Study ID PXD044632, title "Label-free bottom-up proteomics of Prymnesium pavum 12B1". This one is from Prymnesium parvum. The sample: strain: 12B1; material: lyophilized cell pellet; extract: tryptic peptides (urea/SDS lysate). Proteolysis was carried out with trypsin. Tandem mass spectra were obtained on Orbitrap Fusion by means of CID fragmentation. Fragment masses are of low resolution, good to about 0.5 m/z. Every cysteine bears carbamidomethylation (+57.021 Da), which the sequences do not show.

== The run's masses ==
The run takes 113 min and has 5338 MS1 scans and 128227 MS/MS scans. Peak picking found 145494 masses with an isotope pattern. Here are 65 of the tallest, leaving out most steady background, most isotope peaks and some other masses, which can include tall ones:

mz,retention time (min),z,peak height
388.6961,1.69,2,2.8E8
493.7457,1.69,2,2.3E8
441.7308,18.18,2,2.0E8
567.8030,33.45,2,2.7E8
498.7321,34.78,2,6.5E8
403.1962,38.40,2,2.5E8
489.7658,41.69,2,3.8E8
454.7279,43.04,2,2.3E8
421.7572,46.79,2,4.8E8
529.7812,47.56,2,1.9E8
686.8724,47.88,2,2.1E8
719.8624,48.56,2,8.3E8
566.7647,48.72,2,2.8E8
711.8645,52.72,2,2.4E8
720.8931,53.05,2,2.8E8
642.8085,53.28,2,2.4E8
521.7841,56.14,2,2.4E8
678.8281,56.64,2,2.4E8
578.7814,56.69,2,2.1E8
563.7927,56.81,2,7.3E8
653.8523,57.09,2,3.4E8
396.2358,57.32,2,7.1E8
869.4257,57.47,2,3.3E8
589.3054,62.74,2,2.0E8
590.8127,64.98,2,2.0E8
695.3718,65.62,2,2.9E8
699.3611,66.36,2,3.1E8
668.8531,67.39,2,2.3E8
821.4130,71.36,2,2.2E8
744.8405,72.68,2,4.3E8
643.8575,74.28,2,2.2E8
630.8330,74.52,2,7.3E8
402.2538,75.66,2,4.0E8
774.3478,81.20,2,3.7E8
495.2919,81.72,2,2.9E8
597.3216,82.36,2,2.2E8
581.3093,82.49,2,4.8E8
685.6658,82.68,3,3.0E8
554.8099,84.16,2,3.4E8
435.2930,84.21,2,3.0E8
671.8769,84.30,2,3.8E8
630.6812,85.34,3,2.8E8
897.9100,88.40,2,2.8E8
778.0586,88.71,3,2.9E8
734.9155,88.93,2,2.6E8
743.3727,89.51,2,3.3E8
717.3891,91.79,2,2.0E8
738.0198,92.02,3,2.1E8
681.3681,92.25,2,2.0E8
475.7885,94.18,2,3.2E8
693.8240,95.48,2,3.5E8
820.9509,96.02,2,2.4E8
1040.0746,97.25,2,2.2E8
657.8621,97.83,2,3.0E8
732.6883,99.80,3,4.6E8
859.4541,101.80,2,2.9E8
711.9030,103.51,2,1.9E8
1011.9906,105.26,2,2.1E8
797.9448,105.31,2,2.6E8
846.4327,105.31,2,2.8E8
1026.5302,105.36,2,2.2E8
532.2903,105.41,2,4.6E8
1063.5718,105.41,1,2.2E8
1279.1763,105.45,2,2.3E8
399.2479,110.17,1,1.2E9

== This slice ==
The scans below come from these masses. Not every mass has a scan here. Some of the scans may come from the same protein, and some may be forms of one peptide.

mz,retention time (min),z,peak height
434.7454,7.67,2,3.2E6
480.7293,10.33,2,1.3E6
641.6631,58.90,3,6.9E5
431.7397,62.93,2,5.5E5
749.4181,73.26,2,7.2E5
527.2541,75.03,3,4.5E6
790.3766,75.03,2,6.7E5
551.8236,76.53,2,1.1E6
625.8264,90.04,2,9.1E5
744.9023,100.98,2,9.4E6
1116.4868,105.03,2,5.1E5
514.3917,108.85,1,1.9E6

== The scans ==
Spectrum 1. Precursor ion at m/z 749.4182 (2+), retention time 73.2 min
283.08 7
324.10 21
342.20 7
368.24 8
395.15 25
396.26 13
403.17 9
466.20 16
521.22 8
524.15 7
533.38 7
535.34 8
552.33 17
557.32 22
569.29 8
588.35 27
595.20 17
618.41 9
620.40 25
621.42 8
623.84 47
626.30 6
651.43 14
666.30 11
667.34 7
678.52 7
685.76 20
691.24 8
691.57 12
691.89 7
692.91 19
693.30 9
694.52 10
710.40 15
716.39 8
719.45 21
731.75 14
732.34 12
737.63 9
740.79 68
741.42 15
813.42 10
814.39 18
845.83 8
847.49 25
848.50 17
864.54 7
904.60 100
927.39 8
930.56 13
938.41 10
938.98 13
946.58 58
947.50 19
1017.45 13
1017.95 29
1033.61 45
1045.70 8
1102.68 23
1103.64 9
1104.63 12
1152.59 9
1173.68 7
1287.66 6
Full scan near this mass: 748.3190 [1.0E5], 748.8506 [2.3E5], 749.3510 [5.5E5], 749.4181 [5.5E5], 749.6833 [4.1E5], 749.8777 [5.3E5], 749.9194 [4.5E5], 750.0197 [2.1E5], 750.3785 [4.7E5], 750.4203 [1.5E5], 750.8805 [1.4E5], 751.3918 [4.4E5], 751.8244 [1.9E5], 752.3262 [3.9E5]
Proposed sequence: LPNAGVVQVSSASLR
Probability: 99%
Protein: DNA damage-binding protein 1 (AB1Y20_020120, A0AB34JTS6)
Fragment annotation: [(368.24, "a4"), (396.26, "b4"), (533.38, "y5"), (535.34, "b6-NH3"), (552.33, "b6"), (620.40, "y6"), (621.42, "y6 isotope"), (651.43, "b7"), (692.91, "y14 2+"), (719.45, "y7"), (740.79, "p-H2O 2+"), (847.49, "y8"), (848.50, "y8 isotope"), (946.58, "y9"), (947.50, "y9 isotope"), (1045.70, "y10"), (1102.68, "y11"), (1103.64, "y11 isotope"), (1173.68, "y12"), (1287.66, "y13")]

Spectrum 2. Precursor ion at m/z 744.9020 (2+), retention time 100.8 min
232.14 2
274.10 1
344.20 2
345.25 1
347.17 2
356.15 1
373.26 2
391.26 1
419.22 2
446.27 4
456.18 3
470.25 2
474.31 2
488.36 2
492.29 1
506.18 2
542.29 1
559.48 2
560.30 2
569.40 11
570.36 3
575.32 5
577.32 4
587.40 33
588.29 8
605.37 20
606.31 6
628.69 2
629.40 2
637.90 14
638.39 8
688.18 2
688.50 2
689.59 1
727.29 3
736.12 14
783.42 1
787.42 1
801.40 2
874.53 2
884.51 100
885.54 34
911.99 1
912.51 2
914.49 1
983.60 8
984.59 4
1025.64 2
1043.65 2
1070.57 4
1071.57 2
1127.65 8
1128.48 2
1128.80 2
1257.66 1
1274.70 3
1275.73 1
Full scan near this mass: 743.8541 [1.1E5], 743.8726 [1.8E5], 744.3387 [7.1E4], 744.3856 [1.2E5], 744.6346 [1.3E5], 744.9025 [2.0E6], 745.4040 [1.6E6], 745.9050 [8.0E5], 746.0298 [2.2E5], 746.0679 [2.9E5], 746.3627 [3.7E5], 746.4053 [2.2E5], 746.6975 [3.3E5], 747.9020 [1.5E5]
Proposed sequence: LTFGSVPVLEVDGR
Probability: 99%
Protein: Glutathione transferase (AB1Y20_017366, A0AB34JK07)
Fragment annotation: [(232.14, "y2"), (344.20, "b3-H2O"), (347.17, "y3"), (446.27, "y4"), (488.36, "b5-H2O"), (575.32, "y5"), (577.32, "a6"), (587.40, "b6-H2O"), (588.29, "b6-H2O isotope"), (605.37, "b6"), (606.31, "b6 isotope"), (637.90, "y12 2+"), (736.12, "p-H2O 2+"), (783.42, "b8-H2O"), (884.51, "y8"), (885.54, "y8 isotope"), (983.60, "y9"), (984.59, "y9 isotope"), (1025.64, "b10-H2O"), (1043.65, "b10"), (1070.57, "y10"), (1071.57, "y10 isotope"), (1127.65, "y11"), (1128.48, "y11 isotope"), (1274.70, "y12"), (1275.73, "y12 isotope")]

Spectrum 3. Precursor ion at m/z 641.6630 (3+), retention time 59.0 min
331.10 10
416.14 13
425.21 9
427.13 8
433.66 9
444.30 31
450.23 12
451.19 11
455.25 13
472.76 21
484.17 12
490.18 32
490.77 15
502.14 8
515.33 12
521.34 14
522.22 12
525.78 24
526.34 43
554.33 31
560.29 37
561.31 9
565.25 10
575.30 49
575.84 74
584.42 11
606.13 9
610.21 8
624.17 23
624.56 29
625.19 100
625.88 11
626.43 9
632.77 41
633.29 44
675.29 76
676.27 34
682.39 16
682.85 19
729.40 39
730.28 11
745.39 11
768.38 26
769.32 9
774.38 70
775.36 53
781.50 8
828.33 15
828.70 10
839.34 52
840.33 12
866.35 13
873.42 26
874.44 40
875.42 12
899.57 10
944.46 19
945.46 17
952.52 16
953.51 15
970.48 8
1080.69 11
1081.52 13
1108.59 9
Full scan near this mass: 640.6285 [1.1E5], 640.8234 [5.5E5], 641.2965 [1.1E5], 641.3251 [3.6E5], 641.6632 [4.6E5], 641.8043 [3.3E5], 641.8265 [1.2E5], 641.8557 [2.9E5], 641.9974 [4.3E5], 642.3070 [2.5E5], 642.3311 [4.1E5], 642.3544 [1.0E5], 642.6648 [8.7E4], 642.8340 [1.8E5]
Proposed sequence: IGRPADAGQIAVVDPQCR
Probability: 90%
Protein: DNA damage-binding protein 1 (AB1Y20_020120, A0AB34JTS6)
Fragment annotation: [(433.66, "b9 2+"), (472.76, "y8 2+"), (490.18, "b10 2+"), (525.78, "b11 2+"), (560.29, "y4"), (561.31, "y4 isotope"), (575.30, "b12 2+"), (610.21, "b6"), (625.19, "b13 2+"), (675.29, "y5"), (676.27, "y5 isotope"), (682.85, "b14 2+"), (774.38, "y6"), (866.35, "b9"), (873.42, "y7"), (944.46, "y8")]

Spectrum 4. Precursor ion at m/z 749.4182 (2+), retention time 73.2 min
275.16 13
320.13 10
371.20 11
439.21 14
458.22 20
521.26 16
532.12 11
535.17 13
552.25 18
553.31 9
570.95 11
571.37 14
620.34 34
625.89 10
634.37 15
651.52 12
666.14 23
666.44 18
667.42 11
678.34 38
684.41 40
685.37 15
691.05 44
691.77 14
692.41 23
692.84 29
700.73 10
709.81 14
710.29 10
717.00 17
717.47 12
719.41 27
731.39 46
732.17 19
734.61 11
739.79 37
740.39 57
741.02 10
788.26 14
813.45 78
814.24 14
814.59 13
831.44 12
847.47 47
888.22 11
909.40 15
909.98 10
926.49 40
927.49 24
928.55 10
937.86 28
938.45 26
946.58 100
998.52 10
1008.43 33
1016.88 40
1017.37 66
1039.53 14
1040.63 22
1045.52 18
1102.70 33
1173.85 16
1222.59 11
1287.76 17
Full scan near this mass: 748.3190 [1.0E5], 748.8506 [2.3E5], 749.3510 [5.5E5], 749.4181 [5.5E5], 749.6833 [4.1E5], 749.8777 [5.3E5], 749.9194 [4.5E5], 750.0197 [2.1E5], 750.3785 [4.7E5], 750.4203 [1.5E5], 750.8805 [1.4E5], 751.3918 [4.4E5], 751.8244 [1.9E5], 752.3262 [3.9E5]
The same precursor as scan 1 and at about the same time. Recurring here: that scan's y6, y7, y8, y9, y10, y11, y13 and y14 2+.
Proposed sequence: LPNAGVVQVSSASLR
Probability: 99%
Protein: DNA damage-binding protein 1 (AB1Y20_020120, A0AB34JTS6)
Fragment annotation: [(552.25, "b6"), (620.34, "y6"), (634.37, "b7-NH3"), (651.52, "b7"), (692.84, "y14 2+"), (719.41, "y7"), (740.39, "p-H2O 2+"), (847.47, "y8"), (946.58, "y9"), (1045.52, "y10"), (1102.70, "y11"), (1287.76, "y13")]

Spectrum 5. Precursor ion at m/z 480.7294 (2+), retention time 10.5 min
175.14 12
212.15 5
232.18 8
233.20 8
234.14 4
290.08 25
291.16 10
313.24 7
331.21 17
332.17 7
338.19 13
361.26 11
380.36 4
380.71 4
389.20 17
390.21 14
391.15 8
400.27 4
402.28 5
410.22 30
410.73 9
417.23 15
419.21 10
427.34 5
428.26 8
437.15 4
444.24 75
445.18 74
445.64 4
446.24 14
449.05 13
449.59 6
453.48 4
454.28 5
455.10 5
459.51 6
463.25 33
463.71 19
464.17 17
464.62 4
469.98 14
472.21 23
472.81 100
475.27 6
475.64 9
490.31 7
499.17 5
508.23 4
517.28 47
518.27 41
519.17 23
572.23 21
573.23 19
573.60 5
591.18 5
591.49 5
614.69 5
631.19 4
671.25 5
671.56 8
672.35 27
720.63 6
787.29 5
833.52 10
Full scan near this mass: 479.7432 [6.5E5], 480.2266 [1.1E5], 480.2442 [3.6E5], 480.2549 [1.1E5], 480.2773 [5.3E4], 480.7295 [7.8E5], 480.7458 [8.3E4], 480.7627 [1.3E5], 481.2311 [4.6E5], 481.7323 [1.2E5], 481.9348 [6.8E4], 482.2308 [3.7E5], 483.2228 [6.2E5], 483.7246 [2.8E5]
Proposed sequence: AAM[+15.9949]VQPDGR
Probability: 99%
Protein: Glutathione transferase (AB1Y20_017366, A0AB34JK07)
Fragment annotation: [(175.14, "y1"), (232.18, "y2"), (290.08, "b3"), (389.20, "b4"), (444.24, "y4"), (499.17, "b5-H2O"), (517.28, "b5"), (572.23, "y5")]

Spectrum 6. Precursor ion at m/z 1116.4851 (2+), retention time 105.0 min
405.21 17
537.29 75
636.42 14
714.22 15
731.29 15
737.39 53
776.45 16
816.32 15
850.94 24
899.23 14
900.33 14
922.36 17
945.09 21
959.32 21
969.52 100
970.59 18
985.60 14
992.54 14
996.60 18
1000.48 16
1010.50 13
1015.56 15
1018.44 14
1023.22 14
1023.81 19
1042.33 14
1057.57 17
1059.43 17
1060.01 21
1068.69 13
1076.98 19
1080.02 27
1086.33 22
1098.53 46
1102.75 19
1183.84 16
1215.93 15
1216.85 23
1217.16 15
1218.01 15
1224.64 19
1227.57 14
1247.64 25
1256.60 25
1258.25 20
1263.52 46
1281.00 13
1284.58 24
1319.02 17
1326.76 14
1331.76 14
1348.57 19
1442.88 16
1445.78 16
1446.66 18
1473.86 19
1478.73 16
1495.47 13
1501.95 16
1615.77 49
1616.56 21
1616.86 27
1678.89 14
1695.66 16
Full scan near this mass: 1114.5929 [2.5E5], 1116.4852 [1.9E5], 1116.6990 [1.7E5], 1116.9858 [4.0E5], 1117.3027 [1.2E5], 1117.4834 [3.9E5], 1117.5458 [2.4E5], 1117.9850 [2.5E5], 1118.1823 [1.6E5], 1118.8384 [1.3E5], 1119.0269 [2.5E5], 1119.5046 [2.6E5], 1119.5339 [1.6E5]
Proposed sequence: VDECINGCTDVTMTVGGTFR
Probability: 99%
Protein: Glutathione transferase (AB1Y20_017366, A0AB34JK07)
Fragment annotation: [(405.21, "y3-H2O"), (537.29, "y5"), (636.42, "y6"), (714.22, "b6-NH3"), (731.29, "b6"), (737.39, "y7"), (945.09, "y17 2+"), (969.52, "y9"), (970.59, "y9 isotope"), (1068.69, "y10"), (1263.52, "b11"), (1284.58, "y12"), (1495.47, "b13"), (1615.77, "y15"), (1695.66, "b15")]

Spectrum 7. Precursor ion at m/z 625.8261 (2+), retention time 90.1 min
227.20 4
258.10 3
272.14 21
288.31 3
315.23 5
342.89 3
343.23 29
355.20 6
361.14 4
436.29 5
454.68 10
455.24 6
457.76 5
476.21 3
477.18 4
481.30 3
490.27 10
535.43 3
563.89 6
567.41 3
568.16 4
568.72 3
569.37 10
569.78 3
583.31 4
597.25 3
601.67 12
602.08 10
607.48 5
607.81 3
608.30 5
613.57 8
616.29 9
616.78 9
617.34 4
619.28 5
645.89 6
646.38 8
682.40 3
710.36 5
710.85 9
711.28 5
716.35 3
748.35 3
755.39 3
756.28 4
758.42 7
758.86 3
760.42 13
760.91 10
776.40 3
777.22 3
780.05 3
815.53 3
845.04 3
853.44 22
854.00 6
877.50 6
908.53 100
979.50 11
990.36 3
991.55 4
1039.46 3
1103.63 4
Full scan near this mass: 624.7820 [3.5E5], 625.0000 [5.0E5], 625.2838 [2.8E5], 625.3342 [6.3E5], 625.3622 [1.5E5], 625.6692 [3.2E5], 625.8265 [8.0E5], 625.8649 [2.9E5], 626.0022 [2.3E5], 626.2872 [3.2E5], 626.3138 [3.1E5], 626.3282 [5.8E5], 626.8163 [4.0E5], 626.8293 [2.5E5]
Proposed sequence: TGLAPEFVNFR
Probability: 99%
Protein: alpha-1,2-Mannosidase (AB1Y20_010206, A0AB34K6S1)
Fragment annotation: [(272.14, "b3"), (315.23, "a4"), (343.23, "b4"), (436.29, "y3"), (454.68, "y7 2+"), (490.27, "y8 2+"), (535.43, "y4"), (569.37, "b6"), (616.78, "p-H2O 2+"), (682.40, "y5"), (716.35, "b7"), (815.53, "b8"), (908.53, "y7"), (979.50, "y8")]

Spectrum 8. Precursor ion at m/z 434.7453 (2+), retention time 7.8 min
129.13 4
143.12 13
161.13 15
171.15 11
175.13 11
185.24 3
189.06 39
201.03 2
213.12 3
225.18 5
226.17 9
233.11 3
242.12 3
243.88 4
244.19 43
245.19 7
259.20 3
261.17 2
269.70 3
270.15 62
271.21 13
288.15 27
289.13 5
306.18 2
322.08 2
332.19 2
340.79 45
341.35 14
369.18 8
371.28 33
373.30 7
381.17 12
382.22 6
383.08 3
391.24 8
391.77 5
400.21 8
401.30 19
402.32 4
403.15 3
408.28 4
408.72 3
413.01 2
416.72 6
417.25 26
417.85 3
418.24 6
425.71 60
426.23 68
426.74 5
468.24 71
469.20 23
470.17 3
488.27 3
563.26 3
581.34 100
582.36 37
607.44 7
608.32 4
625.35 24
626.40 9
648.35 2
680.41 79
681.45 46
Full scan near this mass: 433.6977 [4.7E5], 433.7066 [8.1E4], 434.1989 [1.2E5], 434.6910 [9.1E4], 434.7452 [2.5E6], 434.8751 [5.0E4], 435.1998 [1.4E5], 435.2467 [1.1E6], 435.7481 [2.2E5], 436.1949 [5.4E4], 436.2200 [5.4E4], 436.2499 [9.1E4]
Proposed sequence: STVLSHPK
Probability: 99%
Protein: Glutathione transferase (AB1Y20_017366, A0AB34JK07)
Fragment annotation: [(129.13, "y1-H2O"), (161.13, "a2"), (171.15, "b2-H2O"), (189.06, "b2"), (226.17, "y2-H2O"), (244.19, "y2"), (270.15, "b3-H2O"), (288.15, "b3"), (340.79, "y6 2+"), (381.17, "y3"), (401.30, "b4"), (402.32, "b4 isotope"), (426.23, "p-H2O 2+"), (468.24, "y4"), (469.20, "y4 isotope"), (488.27, "b5"), (563.26, "y5-H2O"), (581.34, "y5"), (582.36, "y5 isotope"), (625.35, "b6"), (626.40, "b6 isotope"), (680.41, "y6"), (681.45, "y6 isotope")]

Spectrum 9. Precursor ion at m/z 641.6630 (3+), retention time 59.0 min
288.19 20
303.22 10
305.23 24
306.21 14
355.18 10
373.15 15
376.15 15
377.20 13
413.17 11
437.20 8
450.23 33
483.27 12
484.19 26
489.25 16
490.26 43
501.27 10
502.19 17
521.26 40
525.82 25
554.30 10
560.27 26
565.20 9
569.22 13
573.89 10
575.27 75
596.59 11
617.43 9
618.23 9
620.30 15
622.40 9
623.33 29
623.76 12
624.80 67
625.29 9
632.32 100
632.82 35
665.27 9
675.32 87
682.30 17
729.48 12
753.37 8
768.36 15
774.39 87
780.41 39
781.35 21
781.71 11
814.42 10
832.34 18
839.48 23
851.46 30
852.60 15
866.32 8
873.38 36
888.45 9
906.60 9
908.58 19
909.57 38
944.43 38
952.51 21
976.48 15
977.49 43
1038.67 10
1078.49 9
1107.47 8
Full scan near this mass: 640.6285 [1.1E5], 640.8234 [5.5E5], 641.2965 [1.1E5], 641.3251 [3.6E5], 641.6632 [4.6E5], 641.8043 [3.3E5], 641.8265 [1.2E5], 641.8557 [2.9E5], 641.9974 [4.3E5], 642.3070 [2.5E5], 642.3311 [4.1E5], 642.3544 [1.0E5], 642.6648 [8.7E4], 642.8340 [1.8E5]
The same precursor as scan 3 and at about the same time. The peaks in common include scan 3's b11 2+, b12 2+, b13 2+, y4, y5, y6, y7 and y8.
Proposed sequence: IGRPADAGQIAVVDPQCR
Probability: 90%
Protein: DNA damage-binding protein 1 (AB1Y20_020120, A0AB34JTS6)
Fragment annotation: [(437.20, "y7 2+"), (490.26, "b10 2+"), (525.82, "b11 2+"), (560.27, "y4"), (575.27, "b12 2+"), (624.80, "b13 2+"), (675.32, "y5"), (682.30, "b14 2+"), (774.39, "y6"), (873.38, "y7"), (944.43, "y8")]

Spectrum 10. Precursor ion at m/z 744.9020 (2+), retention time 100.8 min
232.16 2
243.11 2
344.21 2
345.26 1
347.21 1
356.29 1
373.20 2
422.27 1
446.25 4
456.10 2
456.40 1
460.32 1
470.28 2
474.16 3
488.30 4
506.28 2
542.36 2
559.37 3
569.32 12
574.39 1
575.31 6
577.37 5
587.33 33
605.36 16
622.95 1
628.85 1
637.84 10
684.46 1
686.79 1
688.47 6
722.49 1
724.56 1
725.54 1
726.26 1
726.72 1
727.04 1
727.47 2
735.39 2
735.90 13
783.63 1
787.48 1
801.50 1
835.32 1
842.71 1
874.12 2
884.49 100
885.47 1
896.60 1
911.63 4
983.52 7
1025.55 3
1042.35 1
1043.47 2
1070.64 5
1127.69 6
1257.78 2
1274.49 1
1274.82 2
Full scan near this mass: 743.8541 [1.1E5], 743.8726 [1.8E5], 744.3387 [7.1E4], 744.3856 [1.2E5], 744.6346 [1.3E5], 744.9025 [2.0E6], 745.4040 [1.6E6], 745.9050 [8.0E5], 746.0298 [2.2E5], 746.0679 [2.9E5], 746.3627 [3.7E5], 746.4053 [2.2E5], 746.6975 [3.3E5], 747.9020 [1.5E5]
Same precursor as scan 2 and at about the same time. Recurring here: scan 2's b6, y4, y5, y8, y9, y10, y11 and y12 2+.
Proposed sequence: LTFGSVPVLEVDGR
Probability: 99%
Protein: Glutathione transferase (AB1Y20_017366, A0AB34JK07)
Fragment annotation: [(344.21, "b3-H2O"), (446.25, "y4"), (488.30, "b5-H2O"), (575.31, "y5"), (577.37, "a6"), (587.33, "b6-H2O"), (605.36, "b6"), (637.84, "y12 2+"), (735.90, "p-H2O 2+"), (884.49, "y8"), (885.47, "y8 isotope"), (983.52, "y9"), (1025.55, "b10-H2O"), (1070.64, "y10"), (1127.69, "y11")]

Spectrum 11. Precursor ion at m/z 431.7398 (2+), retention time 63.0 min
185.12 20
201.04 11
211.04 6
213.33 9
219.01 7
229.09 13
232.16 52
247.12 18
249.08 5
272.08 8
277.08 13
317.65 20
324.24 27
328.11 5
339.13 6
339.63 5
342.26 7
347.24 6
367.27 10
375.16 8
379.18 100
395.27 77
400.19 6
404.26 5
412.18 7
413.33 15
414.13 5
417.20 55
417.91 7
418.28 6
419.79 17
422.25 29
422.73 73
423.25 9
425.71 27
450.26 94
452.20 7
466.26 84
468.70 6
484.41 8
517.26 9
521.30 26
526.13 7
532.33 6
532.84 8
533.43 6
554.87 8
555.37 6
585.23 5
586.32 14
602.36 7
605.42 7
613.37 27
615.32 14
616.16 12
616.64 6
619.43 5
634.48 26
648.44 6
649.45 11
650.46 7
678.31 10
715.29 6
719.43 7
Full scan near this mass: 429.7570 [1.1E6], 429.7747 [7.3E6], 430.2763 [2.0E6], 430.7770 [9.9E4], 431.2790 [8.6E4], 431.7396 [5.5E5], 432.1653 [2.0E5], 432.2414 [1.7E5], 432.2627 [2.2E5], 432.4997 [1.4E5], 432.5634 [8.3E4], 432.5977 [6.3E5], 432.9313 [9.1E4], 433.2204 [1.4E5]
Proposed sequence: EVLAAFGR
Probability: 99%
Protein: Uncharacterized protein (AB1Y20_010482, A0AB34IPD9)
Fragment annotation: [(201.04, "a2"), (211.04, "b2-H2O"), (229.09, "b2"), (232.16, "y2"), (317.65, "y6 2+"), (324.24, "b3-H2O"), (342.26, "b3"), (367.27, "y7 2+"), (379.18, "y3"), (395.27, "b4-H2O"), (413.33, "b4"), (414.13, "b4 isotope"), (422.73, "p-H2O 2+"), (450.26, "y4"), (466.26, "b5-H2O"), (484.41, "b5"), (521.30, "y5"), (613.37, "b6-H2O"), (634.48, "y6")]

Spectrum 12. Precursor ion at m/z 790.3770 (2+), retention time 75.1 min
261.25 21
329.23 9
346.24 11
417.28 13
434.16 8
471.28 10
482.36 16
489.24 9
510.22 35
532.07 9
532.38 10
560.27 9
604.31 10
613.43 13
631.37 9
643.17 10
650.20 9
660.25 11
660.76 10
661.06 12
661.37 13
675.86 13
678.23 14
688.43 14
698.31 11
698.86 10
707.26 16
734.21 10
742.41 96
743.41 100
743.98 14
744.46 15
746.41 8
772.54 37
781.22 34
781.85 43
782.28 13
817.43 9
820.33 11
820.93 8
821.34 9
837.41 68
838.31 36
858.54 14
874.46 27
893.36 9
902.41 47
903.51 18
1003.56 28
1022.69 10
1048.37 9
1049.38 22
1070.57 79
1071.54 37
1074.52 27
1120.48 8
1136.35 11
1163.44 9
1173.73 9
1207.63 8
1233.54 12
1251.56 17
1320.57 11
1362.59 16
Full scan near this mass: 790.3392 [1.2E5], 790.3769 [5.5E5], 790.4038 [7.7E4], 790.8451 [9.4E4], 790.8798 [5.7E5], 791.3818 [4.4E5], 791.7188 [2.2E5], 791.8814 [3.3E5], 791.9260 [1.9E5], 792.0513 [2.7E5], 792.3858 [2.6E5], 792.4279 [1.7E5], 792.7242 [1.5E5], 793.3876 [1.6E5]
Proposed sequence: LAGMHPDDPWLEAK
Probability: 99%
Protein: Glutathione transferase (AB1Y20_017366, A0AB34JK07)
Fragment annotation: [(329.23, "y3-H2O"), (482.36, "a5"), (510.22, "b5"), (604.31, "y10 2+"), (698.31, "y12 2+"), (743.41, "y6"), (781.85, "p-H2O 2+"), (837.41, "b8"), (838.31, "b8 isotope"), (858.54, "y7"), (1070.57, "y9"), (1071.54, "y9 isotope"), (1120.48, "b10"), (1207.63, "y10"), (1233.54, "b11"), (1362.59, "b12")]

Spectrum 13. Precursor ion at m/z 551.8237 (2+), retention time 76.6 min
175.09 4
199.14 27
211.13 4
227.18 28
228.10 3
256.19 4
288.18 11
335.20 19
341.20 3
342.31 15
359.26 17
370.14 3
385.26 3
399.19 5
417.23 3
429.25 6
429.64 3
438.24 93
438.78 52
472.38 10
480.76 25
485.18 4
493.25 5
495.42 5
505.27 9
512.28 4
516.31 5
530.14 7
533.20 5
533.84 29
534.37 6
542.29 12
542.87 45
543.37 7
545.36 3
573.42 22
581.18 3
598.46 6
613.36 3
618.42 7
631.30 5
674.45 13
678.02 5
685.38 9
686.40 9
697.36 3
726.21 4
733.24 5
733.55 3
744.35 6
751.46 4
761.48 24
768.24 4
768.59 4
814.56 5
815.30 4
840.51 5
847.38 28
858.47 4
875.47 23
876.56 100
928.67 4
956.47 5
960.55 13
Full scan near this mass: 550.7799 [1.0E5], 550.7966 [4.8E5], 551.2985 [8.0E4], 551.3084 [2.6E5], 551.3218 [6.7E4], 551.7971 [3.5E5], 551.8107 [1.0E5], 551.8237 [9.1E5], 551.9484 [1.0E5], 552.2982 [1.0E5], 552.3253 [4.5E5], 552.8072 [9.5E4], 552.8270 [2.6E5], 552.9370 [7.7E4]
Proposed sequence: LLDSTTLALR
Probability: 99%
Protein: DNA damage-binding protein 1 (AB1Y20_020120, A0AB34JTS6)
Fragment annotation: [(175.09, "y1"), (199.14, "a2"), (227.18, "b2"), (288.18, "y2"), (341.20, "y3-H2O"), (342.31, "b3"), (359.26, "y3"), (429.25, "b4"), (438.78, "y8 2+"), (472.38, "y4"), (512.28, "b5-H2O"), (542.87, "p-H2O 2+"), (573.42, "y5"), (613.36, "b6-H2O"), (631.30, "b6"), (674.45, "y6"), (761.48, "y7"), (858.47, "y8-H2O"), (876.56, "y8"), (928.67, "b9")]

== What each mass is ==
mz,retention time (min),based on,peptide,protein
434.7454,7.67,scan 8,STVLSHPK,Glutathione transferase (A0AB34JK07)
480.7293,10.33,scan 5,AAM[+15.9949]VQPDGR,Glutathione transferase (A0AB34JK07)
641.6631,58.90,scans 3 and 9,IGRPADAGQIAVVDPQCR,DNA damage-binding protein 1 (A0AB34JTS6)
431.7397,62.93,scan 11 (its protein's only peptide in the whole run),EVLAAFGR,Uncharacterized protein (A0AB34IPD9) (rests on one peptide)
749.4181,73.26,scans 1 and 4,LPNAGVVQVSSASLR,DNA damage-binding protein 1 (A0AB34JTS6)
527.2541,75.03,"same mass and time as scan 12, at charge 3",LAGMHPDDPWLEAK,Glutathione transferase (A0AB34JK07)
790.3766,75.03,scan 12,LAGMHPDDPWLEAK,Glutathione transferase (A0AB34JK07)
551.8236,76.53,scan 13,LLDSTTLALR,DNA damage-binding protein 1 (A0AB34JTS6)
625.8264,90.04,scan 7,TGLAPEFVNFR,"alpha-1,2-Mannosidase (A0AB34K6S1)"
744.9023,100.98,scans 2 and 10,LTFGSVPVLEVDGR,Glutathione transferase (A0AB34JK07)
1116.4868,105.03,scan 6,VDECINGCTDVTMTVGGTFR,Glutathione transferase (A0AB34JK07)
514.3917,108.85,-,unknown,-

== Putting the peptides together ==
- Scans 1, 3, 4, 9 and 13: 3 peptides of DNA damage-binding protein 1 (AB1Y20_020120, A0AB34JTS6). These scans cover residues 110-127 and 448-472 of its 1104 residues.
- Scans 2, 5, 6, 8, 10 and 12: 5 peptides of Glutathione transferase (AB1Y20_017366, A0AB34JK07). These scans cover residues 81-94, 109-142, 153-161 and 226-233 of its 248 residues.